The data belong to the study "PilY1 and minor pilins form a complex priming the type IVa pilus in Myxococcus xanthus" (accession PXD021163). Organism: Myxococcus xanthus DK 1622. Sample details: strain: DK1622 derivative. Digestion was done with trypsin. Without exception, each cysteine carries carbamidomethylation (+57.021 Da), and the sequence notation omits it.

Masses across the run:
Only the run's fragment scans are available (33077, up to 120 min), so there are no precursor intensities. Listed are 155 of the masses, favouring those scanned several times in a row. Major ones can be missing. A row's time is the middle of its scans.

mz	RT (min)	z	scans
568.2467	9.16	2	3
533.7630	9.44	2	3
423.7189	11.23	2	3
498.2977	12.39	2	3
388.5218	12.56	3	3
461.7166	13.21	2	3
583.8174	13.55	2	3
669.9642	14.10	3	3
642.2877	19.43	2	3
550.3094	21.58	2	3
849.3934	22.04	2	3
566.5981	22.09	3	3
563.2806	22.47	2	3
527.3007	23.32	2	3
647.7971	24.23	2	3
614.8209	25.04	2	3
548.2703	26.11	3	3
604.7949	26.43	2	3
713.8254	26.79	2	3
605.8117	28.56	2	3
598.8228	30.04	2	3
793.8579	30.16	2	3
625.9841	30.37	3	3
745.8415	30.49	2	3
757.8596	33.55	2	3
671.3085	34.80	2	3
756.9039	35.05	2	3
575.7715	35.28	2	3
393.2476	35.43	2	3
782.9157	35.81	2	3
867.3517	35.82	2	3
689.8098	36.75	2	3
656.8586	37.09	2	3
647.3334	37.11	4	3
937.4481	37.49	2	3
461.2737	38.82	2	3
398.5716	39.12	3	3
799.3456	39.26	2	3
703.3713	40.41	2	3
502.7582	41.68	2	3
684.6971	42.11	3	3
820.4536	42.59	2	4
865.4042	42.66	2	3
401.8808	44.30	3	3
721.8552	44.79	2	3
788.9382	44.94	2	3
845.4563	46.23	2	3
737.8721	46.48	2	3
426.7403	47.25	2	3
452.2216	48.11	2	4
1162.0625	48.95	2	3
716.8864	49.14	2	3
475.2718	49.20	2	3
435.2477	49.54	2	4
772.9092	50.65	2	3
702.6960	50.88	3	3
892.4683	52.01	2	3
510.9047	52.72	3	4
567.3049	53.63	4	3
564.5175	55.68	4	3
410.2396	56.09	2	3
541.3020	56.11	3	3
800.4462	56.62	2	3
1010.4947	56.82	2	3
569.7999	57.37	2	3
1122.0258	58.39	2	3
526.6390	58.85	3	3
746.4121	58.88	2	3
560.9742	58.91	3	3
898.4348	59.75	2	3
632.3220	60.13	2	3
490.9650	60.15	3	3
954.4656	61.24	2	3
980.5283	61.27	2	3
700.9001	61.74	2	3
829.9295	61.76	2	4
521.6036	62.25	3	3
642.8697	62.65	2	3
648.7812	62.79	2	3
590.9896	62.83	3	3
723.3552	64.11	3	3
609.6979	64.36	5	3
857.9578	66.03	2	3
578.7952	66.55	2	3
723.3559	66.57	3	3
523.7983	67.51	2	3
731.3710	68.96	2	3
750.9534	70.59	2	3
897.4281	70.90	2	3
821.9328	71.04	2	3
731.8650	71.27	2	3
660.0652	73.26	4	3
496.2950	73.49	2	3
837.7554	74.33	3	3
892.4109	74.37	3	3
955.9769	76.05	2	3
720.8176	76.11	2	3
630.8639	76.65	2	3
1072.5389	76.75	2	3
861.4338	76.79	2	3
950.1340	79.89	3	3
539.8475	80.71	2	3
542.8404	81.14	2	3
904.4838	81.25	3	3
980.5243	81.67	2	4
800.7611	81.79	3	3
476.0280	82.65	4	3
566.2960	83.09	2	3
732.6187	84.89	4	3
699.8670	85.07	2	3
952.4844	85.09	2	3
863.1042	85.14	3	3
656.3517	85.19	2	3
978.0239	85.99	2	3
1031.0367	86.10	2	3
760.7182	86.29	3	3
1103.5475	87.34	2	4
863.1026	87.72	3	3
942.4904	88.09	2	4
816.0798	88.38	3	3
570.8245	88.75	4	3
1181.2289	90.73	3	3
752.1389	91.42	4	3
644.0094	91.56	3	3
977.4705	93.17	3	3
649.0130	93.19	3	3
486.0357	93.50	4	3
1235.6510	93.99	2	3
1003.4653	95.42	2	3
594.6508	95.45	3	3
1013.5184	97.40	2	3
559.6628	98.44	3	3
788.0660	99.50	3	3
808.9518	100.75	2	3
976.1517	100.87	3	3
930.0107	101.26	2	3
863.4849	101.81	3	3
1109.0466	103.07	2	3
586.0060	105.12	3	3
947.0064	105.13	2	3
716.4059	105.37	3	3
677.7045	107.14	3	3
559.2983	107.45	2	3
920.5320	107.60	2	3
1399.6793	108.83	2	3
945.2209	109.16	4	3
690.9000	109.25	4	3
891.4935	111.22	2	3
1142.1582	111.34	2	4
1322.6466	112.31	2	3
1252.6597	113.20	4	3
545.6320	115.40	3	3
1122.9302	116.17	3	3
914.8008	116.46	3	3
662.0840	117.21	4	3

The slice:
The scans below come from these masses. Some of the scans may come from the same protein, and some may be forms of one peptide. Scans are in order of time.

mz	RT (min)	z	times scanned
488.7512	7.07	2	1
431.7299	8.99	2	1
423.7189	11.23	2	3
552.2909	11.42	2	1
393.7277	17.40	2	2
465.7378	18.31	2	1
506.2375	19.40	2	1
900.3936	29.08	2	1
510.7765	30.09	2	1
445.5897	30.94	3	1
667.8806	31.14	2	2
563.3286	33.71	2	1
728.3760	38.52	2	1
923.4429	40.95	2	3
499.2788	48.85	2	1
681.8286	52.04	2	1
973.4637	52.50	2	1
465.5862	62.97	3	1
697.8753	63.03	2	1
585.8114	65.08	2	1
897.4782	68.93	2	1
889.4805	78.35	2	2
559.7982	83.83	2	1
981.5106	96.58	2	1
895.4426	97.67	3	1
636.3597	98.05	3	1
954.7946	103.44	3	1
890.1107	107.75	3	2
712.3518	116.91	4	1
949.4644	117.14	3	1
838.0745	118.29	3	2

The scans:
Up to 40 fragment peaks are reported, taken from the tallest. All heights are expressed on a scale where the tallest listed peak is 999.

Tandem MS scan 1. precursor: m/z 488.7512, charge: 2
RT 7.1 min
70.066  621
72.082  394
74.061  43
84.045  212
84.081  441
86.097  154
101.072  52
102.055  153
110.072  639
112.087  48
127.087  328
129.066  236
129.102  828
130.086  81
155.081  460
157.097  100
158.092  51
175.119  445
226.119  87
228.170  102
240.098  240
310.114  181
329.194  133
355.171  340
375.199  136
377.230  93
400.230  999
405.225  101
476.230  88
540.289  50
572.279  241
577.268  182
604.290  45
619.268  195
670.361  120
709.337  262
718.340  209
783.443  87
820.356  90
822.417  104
Peptide: GPLHGDPQR
Estimated confidence: 99%
Lower-ranked matches: none in contention
From: Cysteine--tRNA ligase (cysS, Q1D924)
Labelled peaks:
y3	400.23
imm(H)	110.07
imm(P)	70.07
b2	155.08
y1	175.12
y6++	355.17
a2	127.09
y6	709.34
y5	572.28
imm(Q-NH3)	84.05
b6	577.27
HGD internal	310.11
imm(L/I)	86.10
y7	822.42
b4	405.23
a4	377.23
PQ internal	226.12
imm(Q)	101.07
y1-NH3	158.09
imm(R-NH3)	112.09

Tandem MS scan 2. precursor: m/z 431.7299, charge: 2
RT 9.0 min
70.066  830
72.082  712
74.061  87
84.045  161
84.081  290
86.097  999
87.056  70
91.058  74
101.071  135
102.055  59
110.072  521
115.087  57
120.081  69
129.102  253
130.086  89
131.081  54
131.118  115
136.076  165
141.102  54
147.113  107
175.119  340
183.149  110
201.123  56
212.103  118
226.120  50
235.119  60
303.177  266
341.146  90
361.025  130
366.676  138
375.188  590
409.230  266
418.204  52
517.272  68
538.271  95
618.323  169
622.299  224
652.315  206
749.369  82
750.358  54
Peptide: LPNEPHR
Estimated confidence: 99%
Lower-ranked matches: none in contention
From: Sarcosine oxidase, beta subunit family protein (MXAN_3963, Q1D5D0)
Labelled peaks:
imm(L/I)	86.10
imm(P)	70.07
y6++	375.19
imm(H)	110.07
y1	175.12
y3	409.23
y5	652.32
imm(E-H2O)	84.05
y6-NH3++	366.68
PN internal	212.10
a2	183.15
y4	538.27
PNE internal	341.15
y6	749.37
imm(N)	87.06
PH internal	235.12
imm(E)	102.06

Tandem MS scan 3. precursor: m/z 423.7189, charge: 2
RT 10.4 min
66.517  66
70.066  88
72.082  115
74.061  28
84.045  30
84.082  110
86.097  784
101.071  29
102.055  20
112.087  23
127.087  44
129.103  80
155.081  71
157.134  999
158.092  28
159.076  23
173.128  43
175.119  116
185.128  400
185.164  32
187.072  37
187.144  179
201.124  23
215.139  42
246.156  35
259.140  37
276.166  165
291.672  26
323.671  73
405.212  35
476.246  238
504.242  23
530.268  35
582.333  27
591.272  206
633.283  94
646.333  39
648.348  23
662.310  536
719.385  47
Peptide: ALADAETR
Estimated confidence: 99%
Lower-ranked matches: none in contention
From: Cysteine--tRNA ligase (cysS, Q1D924)
Labelled peaks:
a2	157.13
imm(L/I)	86.10
y6	662.31
b2	185.13
y4	476.25
y5	591.27
y2	276.17
y1	175.12
AD internal	187.07
y2-NH3	259.14
y3	405.21
imm(E-H2O)	84.05
y1-NH3	158.09
imm(T)	74.06
AD-CO internal	159.08
imm(R-NH3)	112.09
imm(E)	102.06

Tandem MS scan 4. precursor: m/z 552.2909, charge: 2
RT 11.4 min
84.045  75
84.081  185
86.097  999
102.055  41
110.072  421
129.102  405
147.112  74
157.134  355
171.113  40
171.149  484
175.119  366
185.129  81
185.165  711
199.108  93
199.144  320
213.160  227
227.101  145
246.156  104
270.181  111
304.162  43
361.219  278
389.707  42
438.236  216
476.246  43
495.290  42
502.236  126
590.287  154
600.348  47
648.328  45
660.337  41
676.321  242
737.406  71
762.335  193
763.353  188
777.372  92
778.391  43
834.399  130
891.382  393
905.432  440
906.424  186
Peptide: VVAASPTSSER
Estimated confidence: 99%
Lower-ranked matches: none in contention
From: Uncharacterized protein (MXAN_0844, Q1DE17)
Labelled peaks:
a2	171.15
y9	905.43
y1	175.12
b2	199.14
y6	676.32
y7	763.35
y8	834.40
b3	270.18
imm(E-H2O)	84.05
y2	304.16
imm(E)	102.06

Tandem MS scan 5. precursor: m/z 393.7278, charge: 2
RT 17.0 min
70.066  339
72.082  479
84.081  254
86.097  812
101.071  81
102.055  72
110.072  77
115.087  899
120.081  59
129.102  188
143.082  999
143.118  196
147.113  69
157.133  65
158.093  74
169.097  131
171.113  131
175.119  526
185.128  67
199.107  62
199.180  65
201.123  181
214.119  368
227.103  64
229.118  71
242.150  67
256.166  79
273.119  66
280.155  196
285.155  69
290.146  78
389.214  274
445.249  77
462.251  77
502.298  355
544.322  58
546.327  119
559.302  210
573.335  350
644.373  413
Peptide: AAAALVDR
Estimated confidence: 99%
Lower-ranked matches: none in contention
From: Large ribosomal subunit protein uL1 (rplA, Q1D7U6)
Labelled peaks:
b2	143.08
a2	115.09
imm(L/I)	86.10
y1	175.12
imm(V)	72.08
y6	644.37
b3	214.12
y4	502.30
y5	573.34
y3	389.21
AAL internal	256.17
y2	290.15
y1-NH3	158.09
b4	285.16
AL internal	185.13
y2-NH3	273.12
AL-CO internal	157.13

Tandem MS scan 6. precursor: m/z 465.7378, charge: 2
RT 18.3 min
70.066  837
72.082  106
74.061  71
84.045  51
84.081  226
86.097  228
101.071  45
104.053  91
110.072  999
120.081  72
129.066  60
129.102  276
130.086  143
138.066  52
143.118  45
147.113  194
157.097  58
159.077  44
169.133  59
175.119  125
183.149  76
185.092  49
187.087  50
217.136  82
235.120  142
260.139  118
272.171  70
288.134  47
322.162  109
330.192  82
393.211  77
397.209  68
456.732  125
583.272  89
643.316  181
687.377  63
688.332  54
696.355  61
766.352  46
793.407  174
Peptide: HPLSFSDK
Estimated confidence: 99%
Lower-ranked matches: none in contention
From: Cysteine--tRNA ligase (cysS, Q1D924)
Labelled peaks:
imm(H)	110.07
imm(P)	70.07
y1-H2O	129.10
imm(L/I)	86.10
imm(K-NH3)	84.08
y1	147.11
y7	793.41
y1-NH3	130.09
b2	235.12
parent-H2O++	456.73
y5	583.27
b3-H2O	330.19
imm(F)	120.08
y7++	397.21
y6	696.36
b7-H2O	766.35

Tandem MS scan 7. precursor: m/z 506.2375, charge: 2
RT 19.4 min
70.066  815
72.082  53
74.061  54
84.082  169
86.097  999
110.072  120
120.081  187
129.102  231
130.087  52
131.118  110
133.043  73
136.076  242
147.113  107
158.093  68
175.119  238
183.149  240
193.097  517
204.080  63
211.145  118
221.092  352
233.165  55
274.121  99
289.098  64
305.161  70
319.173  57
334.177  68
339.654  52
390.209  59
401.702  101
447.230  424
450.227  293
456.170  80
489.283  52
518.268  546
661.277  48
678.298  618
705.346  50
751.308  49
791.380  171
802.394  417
Peptide: GYLCAGASGR
Estimated confidence: 99%
Lower-ranked matches: none in contention
From: Sarcosine oxidase, beta subunit family protein (MXAN_3963, Q1D5D0)
Labelled peaks:
imm(L/I)	86.10
y7	678.30
y6	518.27
a2	193.10
y5	447.23
b2	221.09
imm(Y)	136.08
y1	175.12
y8	791.38
LC internal	274.12
imm(C(cam))	133.04
b3	334.18
y1-NH3	158.09
CAG internal	289.10
y4	390.21
y3	319.17
y7++	339.65
y7-NH3	661.28

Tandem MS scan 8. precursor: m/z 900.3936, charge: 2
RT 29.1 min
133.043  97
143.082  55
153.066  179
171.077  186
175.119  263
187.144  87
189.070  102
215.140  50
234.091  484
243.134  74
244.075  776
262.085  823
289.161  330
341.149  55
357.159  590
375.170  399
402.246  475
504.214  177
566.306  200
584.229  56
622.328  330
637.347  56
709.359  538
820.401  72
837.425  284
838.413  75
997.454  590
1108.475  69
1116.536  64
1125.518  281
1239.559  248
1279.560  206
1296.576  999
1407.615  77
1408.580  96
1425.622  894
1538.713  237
Peptide: CTIEGNQCQSGYLNR
Estimated confidence: 99%
Lower-ranked matches: none in contention
From: Adventurous gliding motility protein CglB (cglB, Q1D7V5)
Labelled peaks:
y11	1296.58
y12	1425.62
b2	262.09
b2-H2O	244.08
b3-H2O	357.16
y8	997.45
y6	709.36
a2	234.09
y3	402.25
b3	375.17
y2	289.16
y5	622.33
y7	837.43
y9	1125.52
y1	175.12
y10	1239.56
y13	1538.71
y11-NH3	1279.56
b4	504.21
a1	133.04
y12-NH3	1408.58
TI-CO internal	187.14
y12-H2O	1407.62
IE internal	243.13
y7-NH3	820.40
y9-NH3	1108.48
TI internal	215.14

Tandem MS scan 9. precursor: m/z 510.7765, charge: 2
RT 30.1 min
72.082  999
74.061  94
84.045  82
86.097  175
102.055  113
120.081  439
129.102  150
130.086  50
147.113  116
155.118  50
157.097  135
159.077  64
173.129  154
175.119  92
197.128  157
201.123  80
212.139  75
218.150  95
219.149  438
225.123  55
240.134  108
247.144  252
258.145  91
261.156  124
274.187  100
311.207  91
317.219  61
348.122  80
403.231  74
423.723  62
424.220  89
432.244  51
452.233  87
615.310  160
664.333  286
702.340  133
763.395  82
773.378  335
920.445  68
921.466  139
Peptide: VGTVTMDVAK
Estimated confidence: 90%
Lower-ranked matches: none in contention
From: Large ribosomal subunit protein uL1 (rplA, Q1D7U6)
Labelled peaks:
imm(V)	72.08
y6	664.33
a2	129.10
y9	921.47
b2	157.10
y1	147.11
b3-H2O	240.13
y2	218.15
imm(T)	74.06
b3	258.15
y8-NH3++	424.22
y9-H2O++	452.23
y7	763.40
TMD internal	348.12
y2-NH3	201.12
GT internal	159.08
y8-H2O++	423.72
y3	317.22
y4	432.24
y1-NH3	130.09
Likely also present: VFASPDEVR, charge 2, m/z 510.26; its peaks: y1 175.12, b2 247.14, y2 274.19, y3 403.23, y5 615.31, y6 702.34, y7 773.38, y8 920.45

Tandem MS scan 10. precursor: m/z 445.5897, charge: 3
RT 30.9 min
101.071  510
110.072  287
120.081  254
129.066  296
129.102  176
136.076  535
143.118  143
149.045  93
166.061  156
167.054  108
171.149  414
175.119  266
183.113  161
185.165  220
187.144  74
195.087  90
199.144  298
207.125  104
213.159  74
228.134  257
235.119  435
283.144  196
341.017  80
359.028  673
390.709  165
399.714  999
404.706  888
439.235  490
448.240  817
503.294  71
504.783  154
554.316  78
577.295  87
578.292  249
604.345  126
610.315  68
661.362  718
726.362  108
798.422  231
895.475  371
Peptide: GAVVLPHGTGATVR
Estimated confidence: 99%
Lower-ranked matches: none in contention
From: Large ribosomal subunit protein uL1 (rplA, Q1D7U6)
Labelled peaks:
y8++	399.71
y9++	448.24
y7	661.36
a2	101.07
y9-H2O++	439.24
PH internal	235.12
VV-CO internal	171.15
y9	895.48
VV internal	199.14
b2	129.07
imm(H)	110.07
y1	175.12
b3	228.13
y8	798.42
VL-CO internal	185.17
y8-H2O++	390.71
y10++	504.78
y6	604.35
PH-CO internal	207.13
HG internal	195.09
y11++	554.32
VL internal	213.16
y5	503.29

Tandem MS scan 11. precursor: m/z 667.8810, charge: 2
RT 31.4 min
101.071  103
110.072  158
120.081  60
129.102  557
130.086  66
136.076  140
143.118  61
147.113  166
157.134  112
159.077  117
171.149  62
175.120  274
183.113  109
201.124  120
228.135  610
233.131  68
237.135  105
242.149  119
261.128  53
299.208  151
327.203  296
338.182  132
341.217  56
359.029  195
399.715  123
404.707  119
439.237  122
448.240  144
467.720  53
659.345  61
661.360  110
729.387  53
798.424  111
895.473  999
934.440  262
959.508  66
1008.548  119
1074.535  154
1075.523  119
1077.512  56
The same neutral mass as scan 10, at another charge and at about the same time. The peaks in common include scan 10's b3, y1, y7, y8, y8++, y9 and y9++.
Peptide: GAVVLPHGTGATVR
Estimated confidence: 90%
Lower-ranked matches: none in contention
From: Large ribosomal subunit protein uL1 (rplA, Q1D7U6)
Labelled peaks:
y9	895.47
b3	228.14
b4	327.20
y1	175.12
imm(H)	110.07
a4	299.21
y9++	448.24
y8++	399.72
y9-H2O++	439.24
TV internal	201.12
y10	1008.55
GT internal	159.08
y8	798.42
y7	661.36
TV-H2O internal	183.11
a2	101.07

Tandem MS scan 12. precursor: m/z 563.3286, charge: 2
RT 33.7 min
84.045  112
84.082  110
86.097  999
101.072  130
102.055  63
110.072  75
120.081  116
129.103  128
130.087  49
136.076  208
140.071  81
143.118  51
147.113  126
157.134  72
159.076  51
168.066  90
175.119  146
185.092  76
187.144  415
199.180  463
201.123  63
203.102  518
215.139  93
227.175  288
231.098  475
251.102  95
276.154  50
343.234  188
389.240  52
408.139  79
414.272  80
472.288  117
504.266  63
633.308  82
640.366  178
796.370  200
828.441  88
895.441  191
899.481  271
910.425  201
Peptide: ILASTPEAPVK
Estimated confidence: 99%
Lower-ranked matches: none in contention
From: Adventurous gliding motility protein CglB (cglB, Q1D7V5)
Labelled peaks:
imm(L/I)	86.10
a2	199.18
b2	227.18
y9	899.48
y3	343.23
y6	640.37
y1-H2O	129.10
y1	147.11
imm(E-H2O)	84.05
imm(K-NH3)	84.08
y8	828.44
y4	414.27
imm(E)	102.06
y1-NH3	130.09

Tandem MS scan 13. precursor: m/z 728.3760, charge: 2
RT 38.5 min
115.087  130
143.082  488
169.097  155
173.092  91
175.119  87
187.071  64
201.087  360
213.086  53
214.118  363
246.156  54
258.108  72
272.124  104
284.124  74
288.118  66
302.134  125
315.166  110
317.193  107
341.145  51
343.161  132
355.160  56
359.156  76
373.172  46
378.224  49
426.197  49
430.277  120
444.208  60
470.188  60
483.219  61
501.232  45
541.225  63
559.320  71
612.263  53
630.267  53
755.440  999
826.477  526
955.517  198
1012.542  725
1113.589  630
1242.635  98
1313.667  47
Peptide: AAAETGEAPVELAAR
Estimated confidence: 99%
Lower-ranked matches: none in contention
From: Cysteine--tRNA ligase (cysS, Q1D924)
Labelled peaks:
y7	755.44
y10	1012.54
y11	1113.59
y8	826.48
b2	143.08
b3	214.12
AE internal	201.09
y9	955.52
AP internal	169.10
b4	343.16
a2	115.09
AET internal	302.13
y4	430.28
a4	315.17
y3	317.19
AAE internal	272.12
y12	1242.64
AE-CO internal	173.09
y1	175.12
AETG internal	359.16
AET-H2O internal	284.12
GEA internal	258.11
y5	559.32
ETG internal	288.12
GE internal	187.07
b6-H2O	483.22
b5	444.21
GEAP internal	355.16
y2	246.16
b7-H2O	612.26
b7	630.27
b5-H2O	426.20
y7++	378.22
y13	1313.67
AAET internal	373.17
b6	501.23

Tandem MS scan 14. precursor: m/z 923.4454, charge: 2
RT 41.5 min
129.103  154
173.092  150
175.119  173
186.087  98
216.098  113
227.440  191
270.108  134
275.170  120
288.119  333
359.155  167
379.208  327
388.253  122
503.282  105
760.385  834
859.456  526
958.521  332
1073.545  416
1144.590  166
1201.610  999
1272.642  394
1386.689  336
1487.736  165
Peptide: ATDATNAGADVVGAEDLQK
Estimated confidence: 99%
Lower-ranked matches: none in contention
From: Large ribosomal subunit protein uL1 (rplA, Q1D7U6)
Labelled peaks:
y12	1201.61
y7	760.39
y8	859.46
y10	1073.55
y13	1272.64
y14	1386.69
b3	288.12
y9	958.52
b4	359.16
y11	1144.59
y15	1487.74
y1-H2O	129.10
b2	173.09
b3-H2O	270.11
y3	388.25
y2	275.17
TN internal	216.10
y4	503.28
NA internal	186.09

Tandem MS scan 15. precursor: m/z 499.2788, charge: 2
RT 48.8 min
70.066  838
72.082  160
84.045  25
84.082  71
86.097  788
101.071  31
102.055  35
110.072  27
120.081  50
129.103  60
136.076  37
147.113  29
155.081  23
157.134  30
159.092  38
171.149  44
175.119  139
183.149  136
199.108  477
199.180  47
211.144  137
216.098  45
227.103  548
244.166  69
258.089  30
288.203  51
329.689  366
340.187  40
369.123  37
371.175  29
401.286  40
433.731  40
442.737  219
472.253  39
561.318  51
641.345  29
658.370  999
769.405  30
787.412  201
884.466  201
Peptide: IPEPCLIR
Estimated confidence: 99%
Lower-ranked matches: none in contention
From: Adventurous gliding motility protein CglB (cglB, Q1D7V5)
Labelled peaks:
y5	658.37
imm(P)	70.07
imm(L/I)	86.10
PE internal	227.10
PE-CO internal	199.11
y5++	329.69
y7++	442.74
y7	884.47
y6	787.41
y1	175.12
b2	211.14
a2	183.15
y2	288.20
y4	561.32
y3	401.29
y7-H2O++	433.73
b3	340.19
imm(E)	102.06
PC internal	258.09
y6-H2O	769.41
PCL internal	371.18
y5-NH3	641.35
imm(E-H2O)	84.05

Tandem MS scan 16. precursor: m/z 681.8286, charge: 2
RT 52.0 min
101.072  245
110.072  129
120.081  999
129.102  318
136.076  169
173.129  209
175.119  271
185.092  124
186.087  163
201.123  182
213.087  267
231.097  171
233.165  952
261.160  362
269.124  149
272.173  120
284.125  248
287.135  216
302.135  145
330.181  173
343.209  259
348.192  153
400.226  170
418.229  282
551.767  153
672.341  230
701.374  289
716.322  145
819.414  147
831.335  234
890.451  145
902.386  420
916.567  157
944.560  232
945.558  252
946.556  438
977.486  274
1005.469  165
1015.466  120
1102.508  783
Peptide: FLSLADEEDAPR
Estimated confidence: 99%
Lower-ranked matches: none in contention
From: Uncharacterized protein (MXAN_0844, Q1DE17)
Labelled peaks:
imm(F)	120.08
a2	233.17
y10	1102.51
y8	902.39
b2	261.16
y1	175.12
y3	343.21
DAP internal	284.13
LS-CO internal	173.13
LS internal	201.12
b3-H2O	330.18
b3	348.19
y6	716.32
y2	272.17
y9	1015.47

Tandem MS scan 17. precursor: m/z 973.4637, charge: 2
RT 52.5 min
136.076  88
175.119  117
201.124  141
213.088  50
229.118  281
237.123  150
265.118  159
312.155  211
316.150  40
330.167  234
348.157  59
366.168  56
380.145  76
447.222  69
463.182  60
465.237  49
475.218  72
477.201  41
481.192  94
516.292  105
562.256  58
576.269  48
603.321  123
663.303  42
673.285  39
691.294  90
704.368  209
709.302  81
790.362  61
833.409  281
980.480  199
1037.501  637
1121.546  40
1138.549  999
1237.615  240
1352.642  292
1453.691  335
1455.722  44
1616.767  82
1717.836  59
Peptide: VETYTDVTGFETSGGQVR
Estimated confidence: 99%
Lower-ranked matches: none in contention
From: Sarcosine oxidase, beta subunit family protein (MXAN_3963, Q1D5D0)
Labelled peaks:
y11	1138.55
y10	1037.50
y14	1453.69
y13	1352.64
b2	229.12
y8	833.41
y12	1237.62
b3	330.17
b3-H2O	312.16
y7	704.37
y9	980.48
TY internal	265.12
TY-CO internal	237.12
a2	201.12
y6	603.32
y1	175.12
y5	516.29
TYTD internal	481.19
b6-H2O	691.29
imm(Y)	136.08
y15	1616.77
b6	709.30
YTD internal	380.15
b4-H2O	475.22
b7-H2O	790.36
TYT-H2O internal	348.16
TYT internal	366.17
b5-H2O	576.27
TDV internal	316.15

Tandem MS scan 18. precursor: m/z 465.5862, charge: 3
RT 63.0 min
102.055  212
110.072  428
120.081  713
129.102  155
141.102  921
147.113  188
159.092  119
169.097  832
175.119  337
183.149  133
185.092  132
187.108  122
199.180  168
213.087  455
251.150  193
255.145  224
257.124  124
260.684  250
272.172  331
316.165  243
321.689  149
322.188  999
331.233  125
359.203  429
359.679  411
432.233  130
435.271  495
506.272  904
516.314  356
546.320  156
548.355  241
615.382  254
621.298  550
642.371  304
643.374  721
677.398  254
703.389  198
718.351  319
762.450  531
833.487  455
Peptide: ALHLLEPDFSPR
Estimated confidence: 99%
Lower-ranked matches: none in contention
From: Cysteine--tRNA ligase (cysS, Q1D924)
Labelled peaks:
b3	322.19
y4	506.27
imm(F)	120.08
y5	621.30
b4	435.27
PD internal	213.09
y3	359.20
imm(H)	110.07
y6++	359.68
y1	175.12
y2	272.17
y6	718.35
b6	677.40
b5	548.36
y2-NH3	255.15
imm(E)	102.06
LH internal	251.15
SP internal	185.09

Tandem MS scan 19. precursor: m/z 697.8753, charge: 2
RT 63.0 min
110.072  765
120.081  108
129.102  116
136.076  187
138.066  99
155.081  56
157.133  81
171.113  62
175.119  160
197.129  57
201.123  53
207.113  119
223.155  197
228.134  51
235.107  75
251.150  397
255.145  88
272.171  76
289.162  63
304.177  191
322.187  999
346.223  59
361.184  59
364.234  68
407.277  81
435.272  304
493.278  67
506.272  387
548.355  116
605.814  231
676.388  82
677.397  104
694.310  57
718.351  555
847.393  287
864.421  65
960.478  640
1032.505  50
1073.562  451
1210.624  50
Same neutral mass as scan 18, in a different charge state and at about the same time. The peaks in common include that scan's b3, b4, b5, b6, y1, y2, y4 and y6.
Peptide: ALHLLEPDFSPR
Estimated confidence: 99%
Lower-ranked matches: none in contention
From: Cysteine--tRNA ligase (cysS, Q1D924)
Labelled peaks:
b3	322.19
imm(H)	110.07
y8	960.48
y6	718.35
y9	1073.56
LH internal	251.15
y4	506.27
b4	435.27
y7	847.39
y10++	605.81
LH-CO internal	223.16
b3-H2O	304.18
y1	175.12
FS-CO internal	207.11
b5	548.36
imm(F)	120.08
b6	677.40
y2-NH3	255.15
a4	407.28
a2	157.13
y2	272.17
FS internal	235.11
LHL internal	364.23
HLLE internal	493.28
y10	1210.62

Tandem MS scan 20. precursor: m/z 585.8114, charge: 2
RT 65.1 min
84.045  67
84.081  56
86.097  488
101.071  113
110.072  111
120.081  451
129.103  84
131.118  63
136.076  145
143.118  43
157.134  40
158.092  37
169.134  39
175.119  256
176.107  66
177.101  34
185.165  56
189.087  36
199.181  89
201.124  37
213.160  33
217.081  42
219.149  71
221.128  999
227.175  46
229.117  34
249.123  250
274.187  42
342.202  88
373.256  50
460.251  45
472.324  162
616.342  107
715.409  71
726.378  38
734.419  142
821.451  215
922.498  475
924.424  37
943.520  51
Peptide: TFTSFDVVVR
Estimated confidence: 99%
Lower-ranked matches: none in contention
From: Cysteine--tRNA ligase (cysS, Q1D924)
Labelled peaks:
a2	221.13
y8	922.50
imm(F)	120.08
y1	175.12
b2	249.12
y7	821.45
y4	472.32
y6	734.42
y3	373.26
y2	274.19
y1-NH3	158.09
TS internal	189.09

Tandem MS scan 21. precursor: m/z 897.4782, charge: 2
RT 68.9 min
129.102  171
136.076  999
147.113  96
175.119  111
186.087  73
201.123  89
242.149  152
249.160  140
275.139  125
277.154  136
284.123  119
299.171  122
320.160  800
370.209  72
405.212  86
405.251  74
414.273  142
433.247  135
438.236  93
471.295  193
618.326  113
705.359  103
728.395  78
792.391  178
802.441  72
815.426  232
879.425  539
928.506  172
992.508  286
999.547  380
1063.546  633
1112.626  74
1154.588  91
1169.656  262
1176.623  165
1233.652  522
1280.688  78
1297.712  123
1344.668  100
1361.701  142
Peptide: GVYLQGIAISSSM[Oxidation]GPGIK
Estimated confidence: 99%
Lower-ranked matches: none in contention
From: Large ribosomal subunit protein uL1 (rplA, Q1D7U6)
Labelled peaks:
imm(Y)	136.08
b3	320.16
y11	1063.55
y9	879.43
y13	1233.65
y11-CH4SO	999.55
y10	992.51
y13-CH4SO	1169.66
y9-CH4SO	815.43
y5	471.30
y8	792.39
y10-CH4SO	928.51
a2	129.10
b12	1176.62
LQ internal	242.15
y14	1361.70
y4	414.27
YL-CO internal	249.16
YL internal	277.15
b4	433.25
y14-CH4SO	1297.71
LQG internal	299.17
b6	618.33
y7	705.36
y14-NH3	1344.67
y1	147.11
IS internal	201.12
YLQ internal	405.21
y8-CH4SO	728.40
a4	405.25
y12-CH4SO	1112.63
QG internal	186.09
QGIA internal	370.21
b8	802.44

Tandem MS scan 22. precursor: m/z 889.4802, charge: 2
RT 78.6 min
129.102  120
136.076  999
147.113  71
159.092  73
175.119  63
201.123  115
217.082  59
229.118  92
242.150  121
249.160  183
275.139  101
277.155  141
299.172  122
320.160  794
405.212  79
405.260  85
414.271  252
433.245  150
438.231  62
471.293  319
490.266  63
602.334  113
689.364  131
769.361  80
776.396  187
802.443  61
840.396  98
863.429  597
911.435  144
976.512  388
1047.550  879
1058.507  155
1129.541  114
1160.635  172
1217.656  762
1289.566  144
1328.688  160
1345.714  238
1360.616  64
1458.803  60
Compared with scan 21, this peptide measures about 16.00 Da lighter. Shared peaks include that scan's b3, b4, b8, y1, y4 and y5. Shifted by that mass: scan 21's y7 to 689.36, y8 to 776.40, y9 to 863.43, y10 to 976.51, y11 to 1047.55.
Peptide: GVYLQGIAISSSMGPGIK
Estimated confidence: 99%
Lower-ranked matches: none in contention
From: Large ribosomal subunit protein uL1 (rplA, Q1D7U6)
Labelled peaks:
imm(Y)	136.08
y11	1047.55
b3	320.16
y13	1217.66
y9	863.43
y10	976.51
y5	471.29
y4	414.27
y14	1345.71
y8	776.40
YL-CO internal	249.16
y12	1160.64
y14-NH3	1328.69
b4	433.25
YL internal	277.16
y7	689.36
LQG internal	299.17
LQ internal	242.15
a2	129.10
IS internal	201.12
y6	602.33
YLQ internal	405.21
y1	147.11
b8	802.44
y15	1458.80

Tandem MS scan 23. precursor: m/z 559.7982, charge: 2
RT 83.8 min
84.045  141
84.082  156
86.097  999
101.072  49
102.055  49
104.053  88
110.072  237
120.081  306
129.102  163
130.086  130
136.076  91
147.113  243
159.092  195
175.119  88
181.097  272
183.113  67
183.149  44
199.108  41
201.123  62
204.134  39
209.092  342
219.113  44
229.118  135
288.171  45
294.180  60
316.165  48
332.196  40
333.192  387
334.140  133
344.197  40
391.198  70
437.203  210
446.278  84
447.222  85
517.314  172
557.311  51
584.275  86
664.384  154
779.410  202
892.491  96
Peptide: EPLDFALWK
Estimated confidence: 99%
Lower-ranked matches: none in contention
From: Cysteine--tRNA ligase (cysS, Q1D924)
Labelled peaks:
imm(L/I)	86.10
y2	333.19
b2-H2O	209.09
imm(F)	120.08
y1	147.11
b4-H2O	437.20
y6	779.41
imm(W)	159.09
y4	517.31
y1-H2O	129.10
imm(K-NH3)	84.08
y5	664.38
imm(E-H2O)	84.05
LD internal	229.12
DFA internal	334.14
y1-NH3	130.09
y7	892.49
b5-H2O	584.28
LDFA internal	447.22
y3	446.28
LD-CO internal	201.12
a1	102.06
y2-NH3	316.17
FA internal	219.11
a2	199.11
FAL internal	332.20

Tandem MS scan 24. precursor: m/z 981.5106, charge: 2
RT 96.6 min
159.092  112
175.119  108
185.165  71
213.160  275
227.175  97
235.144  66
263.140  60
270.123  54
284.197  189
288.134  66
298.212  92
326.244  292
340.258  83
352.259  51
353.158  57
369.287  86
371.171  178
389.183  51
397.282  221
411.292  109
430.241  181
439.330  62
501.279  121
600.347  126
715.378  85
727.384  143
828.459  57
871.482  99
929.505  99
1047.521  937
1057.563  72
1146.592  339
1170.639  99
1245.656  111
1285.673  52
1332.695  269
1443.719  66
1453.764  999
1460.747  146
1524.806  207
Peptide: WTTLQSVVPQFLENSGR
Estimated confidence: 99%
Lower-ranked matches: none in contention
From: Adventurous gliding motility protein CglB (cglB, Q1D7V5)
Labelled peaks:
y9	1047.52
y10	1146.59
y12	1332.70
b3-H2O	371.17
y13	1460.75
imm(W)	159.09
y11	1245.66
y1	175.12
y13-NH3	1443.72
b2	288.13
b2-H2O	270.12
b3	389.18
Likely also present: VLLLAPADLQTLDVAPSAR, charge 2, m/z 982.07; its peaks: b2 213.16, b3 326.24, y4 430.24, b4 439.33, y5 501.28, y6 600.35, y7 715.38, y8 828.46, y9 929.51, y10 1057.56, y12 1285.67, y14 1453.76, y15 1524.81

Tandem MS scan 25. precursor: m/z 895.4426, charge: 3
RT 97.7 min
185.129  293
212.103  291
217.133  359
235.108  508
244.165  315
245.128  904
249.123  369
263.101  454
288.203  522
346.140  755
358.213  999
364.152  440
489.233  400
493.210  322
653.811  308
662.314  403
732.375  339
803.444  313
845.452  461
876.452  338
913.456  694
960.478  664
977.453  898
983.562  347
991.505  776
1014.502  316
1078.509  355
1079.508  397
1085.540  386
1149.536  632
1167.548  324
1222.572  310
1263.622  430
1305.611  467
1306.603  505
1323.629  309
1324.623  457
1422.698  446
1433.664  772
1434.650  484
Peptide: RIEEGFLDFDTVIATPDM[Oxidation]MGVVGR
Estimated confidence: 45%
Lower-ranked matches: RIEEGFLDFDTVIATPDMM[Oxidation]GVVGR (45%)
Same sequence; the site is what is uncertain.
From: Large ribosomal subunit protein uL1 (rplA, Q1D7U6)
Labelled peaks (best match):
y9	977.45
FDT-H2O internal	346.14
y9-CH4SO	913.46
b8	960.48
y11	1149.54
b11-NH3	1306.60
b11-H2O	1305.61
b7	845.45
b11 13C	1324.62
b12	1422.70
FDT internal	364.15
b11++	662.31
y9++	489.23
y10 13C	1079.51
y11-CH4SO	1085.54
y10	1078.51
b6	732.38
y10-CH4SO	1014.50
b10	1222.57
b11	1323.63
b11-NH3++	653.81

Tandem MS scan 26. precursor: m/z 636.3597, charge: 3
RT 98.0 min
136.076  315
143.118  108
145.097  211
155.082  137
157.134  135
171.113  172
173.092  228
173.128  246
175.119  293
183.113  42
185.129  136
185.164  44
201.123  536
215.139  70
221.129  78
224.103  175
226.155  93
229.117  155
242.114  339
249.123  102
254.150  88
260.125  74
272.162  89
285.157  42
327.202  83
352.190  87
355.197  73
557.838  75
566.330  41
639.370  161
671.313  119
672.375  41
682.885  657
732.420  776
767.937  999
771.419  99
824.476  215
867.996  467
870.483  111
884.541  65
Peptide: ATSLAVSYAAAVLSATVRR
Estimated confidence: 90%
Lower-ranked matches: none in contention
From: Uncharacterized protein (MXAN_0844, Q1DE17)
Labelled peaks:
y15++	767.94
y14++	732.42
y13++	682.89
SL internal	201.12
y17++	868.00
b3-H2O	242.11
imm(Y)	136.08
y1	175.12
SL-CO internal	173.13
b2	173.09
y16++	824.48
a2	145.10
AV internal	171.11
y12++	639.37
b2-H2O	155.08
LA internal	185.13
LA-CO internal	157.13
AV-CO internal	143.12
SLA internal	272.16
SLA-H2O internal	254.15
y11++	557.84
b3	260.13
b4-H2O	355.20
SL-H2O internal	183.11
y6-NH3	672.38

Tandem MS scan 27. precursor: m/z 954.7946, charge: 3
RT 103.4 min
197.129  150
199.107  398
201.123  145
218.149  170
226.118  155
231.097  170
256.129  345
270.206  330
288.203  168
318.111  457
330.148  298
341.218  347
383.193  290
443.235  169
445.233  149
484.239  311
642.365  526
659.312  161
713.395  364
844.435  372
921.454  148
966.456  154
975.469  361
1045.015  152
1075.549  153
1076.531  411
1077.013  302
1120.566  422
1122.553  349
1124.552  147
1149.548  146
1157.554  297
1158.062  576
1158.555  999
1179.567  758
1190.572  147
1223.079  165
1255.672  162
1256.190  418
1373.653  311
Peptide: TPGLDNLLQM[Oxidation]SGFVGHGFMMAPAVAER
Estimated confidence: 90%
Lower-ranked matches: none in contention
From: Sarcosine oxidase, beta subunit family protein (MXAN_3963, Q1D5D0)
Labelled peaks:
y11	1179.57
y6	642.37
y20++	1076.53
b2	199.11
y8	844.44
y7	713.40
y9	975.47
y10	1122.55
NLL internal	341.22
b3	256.13
b5	484.24
y13	1373.65
PGLD internal	383.19
y21-NH3++	1124.55

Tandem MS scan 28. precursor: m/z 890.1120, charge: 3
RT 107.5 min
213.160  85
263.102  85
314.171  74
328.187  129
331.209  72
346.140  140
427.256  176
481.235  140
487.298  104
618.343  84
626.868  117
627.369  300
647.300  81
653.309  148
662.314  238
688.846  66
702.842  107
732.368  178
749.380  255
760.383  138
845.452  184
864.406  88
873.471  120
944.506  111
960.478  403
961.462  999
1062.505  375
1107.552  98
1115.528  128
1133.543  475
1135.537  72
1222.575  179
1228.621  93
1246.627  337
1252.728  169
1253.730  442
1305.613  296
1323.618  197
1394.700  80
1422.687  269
Peptide: RIEEGFLDFDTVIATPDMMGVVGR
Estimated confidence: 99%
Lower-ranked matches: none in contention
From: Large ribosomal subunit protein uL1 (rplA, Q1D7U6)
Labelled peaks:
y9	961.46
y11	1133.54
b8	960.48
y10	1062.51
y12	1246.63
b11-H2O	1305.61
b12	1422.69
y7	749.38
b11++	662.31
b11	1323.62
b7	845.45
b10	1222.58
b6	732.37
b11-H2O++	653.31
y9++	481.24
y11-H2O	1115.53
b12-H2O++	702.84
y5	487.30
b9	1107.55
y12-H2O	1228.62
y8	864.41
DF internal	263.10
VI internal	213.16
y6	618.34
a12	1394.70
y21++	1135.54
y3	331.21

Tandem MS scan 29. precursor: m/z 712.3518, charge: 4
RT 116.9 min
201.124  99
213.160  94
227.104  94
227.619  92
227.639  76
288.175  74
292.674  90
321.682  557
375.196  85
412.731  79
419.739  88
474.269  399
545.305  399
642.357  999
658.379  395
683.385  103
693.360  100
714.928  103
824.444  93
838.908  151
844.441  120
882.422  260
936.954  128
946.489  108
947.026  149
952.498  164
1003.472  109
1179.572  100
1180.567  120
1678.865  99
Relative to scan 27, the neutral mass is about 15.98 Da lighter. The peaks in common include that scan's y6, y8 and y11.
Peptide: TPGLDNLLQMSGFVGHGFMMAPAVAER
Estimated confidence: 90%
Lower-ranked matches: none in contention
From: Sarcosine oxidase, beta subunit family protein (MXAN_3963, Q1D5D0)
Labelled peaks:
y6	642.36
y6++	321.68
y4	474.27
y5	545.31
y17++	882.42
b9	952.50
y16++	838.91
y8	844.44
y11 13C	1180.57
y19-NH3++	1003.47
b7-H2O	693.36
y11	1179.57
b8	824.44
y3	375.20

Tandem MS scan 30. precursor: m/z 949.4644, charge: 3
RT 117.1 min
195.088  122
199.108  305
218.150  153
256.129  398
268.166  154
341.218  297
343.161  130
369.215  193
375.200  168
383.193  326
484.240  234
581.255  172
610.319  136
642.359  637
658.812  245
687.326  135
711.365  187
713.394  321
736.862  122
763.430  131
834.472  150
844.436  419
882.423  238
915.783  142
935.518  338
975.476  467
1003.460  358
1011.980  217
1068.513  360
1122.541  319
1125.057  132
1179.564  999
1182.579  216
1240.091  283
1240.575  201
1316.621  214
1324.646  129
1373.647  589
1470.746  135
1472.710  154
The same neutral mass as scan 29, in a different charge state and at about the same time. The peaks in common include scan 29's y3, y6, y8, y11 and y17++.
Peptide: TPGLDNLLQMSGFVGHGFMMAPAVAER
Estimated confidence: 99%
Lower-ranked matches: none in contention
From: Sarcosine oxidase, beta subunit family protein (MXAN_3963, Q1D5D0)
Labelled peaks:
y11	1179.56
y6	642.36
y13	1373.65
y9	975.48
y8	844.44
b3	256.13
y20++	1068.51
y19-NH3++	1003.46
PGLD internal	383.19
y7	713.39
y10	1122.54
b2	199.11
a4	341.22
y12++	658.81
y17++	882.42
b5	484.24
y19++	1011.98
y12	1316.62
b4	369.22
b7	711.37
b6-NH3	581.26
y3	375.20
PGL internal	268.17
y14	1472.71
y26+++	915.78
PGLDNL internal	610.32
y13++	687.33
y21++	1125.06
LDN internal	343.16
y25++	1324.65
GH internal	195.09
y14++	736.86

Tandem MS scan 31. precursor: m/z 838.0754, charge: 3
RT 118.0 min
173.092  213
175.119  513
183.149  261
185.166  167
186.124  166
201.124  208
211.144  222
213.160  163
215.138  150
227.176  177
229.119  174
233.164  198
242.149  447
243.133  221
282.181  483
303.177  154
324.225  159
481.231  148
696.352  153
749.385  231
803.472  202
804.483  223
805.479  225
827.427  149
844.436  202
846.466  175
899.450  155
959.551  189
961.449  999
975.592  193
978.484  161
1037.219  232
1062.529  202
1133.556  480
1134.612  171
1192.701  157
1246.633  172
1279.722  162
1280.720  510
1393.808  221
Relative to scan 28, this peptide measures about 156.11 Da lighter. Recurring here: scan 28's y7, y9, y9++, y11 and y12.
Peptide: IEEGFLDFDTVIATPDMMGVVGR
Estimated confidence: 90%
Lower-ranked matches: none in contention
From: Large ribosomal subunit protein uL1 (rplA, Q1D7U6)
Labelled peaks:
y9	961.45
y1	175.12
y11	1133.56
y7	749.39
b2	243.13
y20-NH3++	1062.53
y12	1246.63
a2	215.14
y9++	481.23

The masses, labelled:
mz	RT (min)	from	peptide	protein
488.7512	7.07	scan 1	GPLHGDPQR	cysS
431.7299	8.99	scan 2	LPNEPHR	Sarcosine oxidase, beta subunit family protein (Q1D5D0)
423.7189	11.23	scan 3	ALADAETR	cysS
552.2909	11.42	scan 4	VVAASPTSSER	Uncharacterized protein (Q1DE17)
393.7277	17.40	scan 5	AAAALVDR	rplA
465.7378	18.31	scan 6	HPLSFSDK	cysS
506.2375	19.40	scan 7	GYLCAGASGR	Sarcosine oxidase, beta subunit family protein (Q1D5D0)
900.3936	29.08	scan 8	CTIEGNQCQSGYLNR	cglB
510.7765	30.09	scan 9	VGTVTMDVAK	rplA
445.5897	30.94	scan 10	GAVVLPHGTGATVR	rplA
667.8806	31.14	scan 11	GAVVLPHGTGATVR	rplA
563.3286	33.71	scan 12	ILASTPEAPVK	cglB
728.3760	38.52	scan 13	AAAETGEAPVELAAR	cysS
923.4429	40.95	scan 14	ATDATNAGADVVGAEDLQK	rplA
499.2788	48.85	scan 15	IPEPCLIR	cglB
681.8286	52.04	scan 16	FLSLADEEDAPR	Uncharacterized protein (Q1DE17)
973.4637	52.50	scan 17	VETYTDVTGFETSGGQVR	Sarcosine oxidase, beta subunit family protein (Q1D5D0)
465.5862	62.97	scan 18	ALHLLEPDFSPR	cysS
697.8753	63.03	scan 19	ALHLLEPDFSPR	cysS
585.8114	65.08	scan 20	TFTSFDVVVR	cysS
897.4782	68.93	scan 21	GVYLQGIAISSSM[Oxidation]GPGIK	rplA
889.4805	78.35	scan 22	GVYLQGIAISSSMGPGIK	rplA
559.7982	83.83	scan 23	EPLDFALWK	cysS
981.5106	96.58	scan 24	WTTLQSVVPQFLENSGR	cglB
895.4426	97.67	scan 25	RIEEGFLDFDTVIATPDM[Oxidation]MGVVGR (site uncertain)	rplA
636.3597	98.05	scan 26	ATSLAVSYAAAVLSATVRR	Uncharacterized protein (Q1DE17)
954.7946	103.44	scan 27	TPGLDNLLQM[Oxidation]SGFVGHGFMMAPAVAER	Sarcosine oxidase, beta subunit family protein (Q1D5D0)
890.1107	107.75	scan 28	RIEEGFLDFDTVIATPDMMGVVGR	rplA
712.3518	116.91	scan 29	TPGLDNLLQMSGFVGHGFMMAPAVAER	Sarcosine oxidase, beta subunit family protein (Q1D5D0)
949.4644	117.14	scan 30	TPGLDNLLQMSGFVGHGFMMAPAVAER	Sarcosine oxidase, beta subunit family protein (Q1D5D0)
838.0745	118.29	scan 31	IEEGFLDFDTVIATPDMMGVVGR	rplA

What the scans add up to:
- Scans 1, 3, 6, 13, 18, 19, 20 and 23: 7 peptides of Cysteine--tRNA ligase (cysS, Q1D924). These scans cover residues 62-71, 96-110, 121-132, 195-203, 318-333 and 356-364 of its 504 residues.
- Scans 2, 7, 17, 27, 29 and 30: 4 peptides of Sarcosine oxidase, beta subunit family protein (MXAN_3963, Q1D5D0). These scans cover residues 151-160, 282-299, 332-338 and 434-460 of its 505 residues.
- Scans 4, 16 and 26: 3 peptides of Uncharacterized protein (MXAN_0844, Q1DE17). These scans cover residues 424-435, 600-618 and 641-651 of its 814 residues.
- Scans 5, 9, 10, 11, 14, 21, 22, 25, 28 and 31: 7 peptides of Large ribosomal subunit protein uL1 (rplA, Q1D7U6). These scans cover residues 10-17, 64-77, 87-129, 145-154 and 209-226 of its 237 residues.
- Scans 8, 12, 15 and 24: 4 peptides of Adventurous gliding motility protein CglB (cglB, Q1D7V5). These scans cover residues 97-113, 232-246, 344-351 and 397-407 of its 416 residues.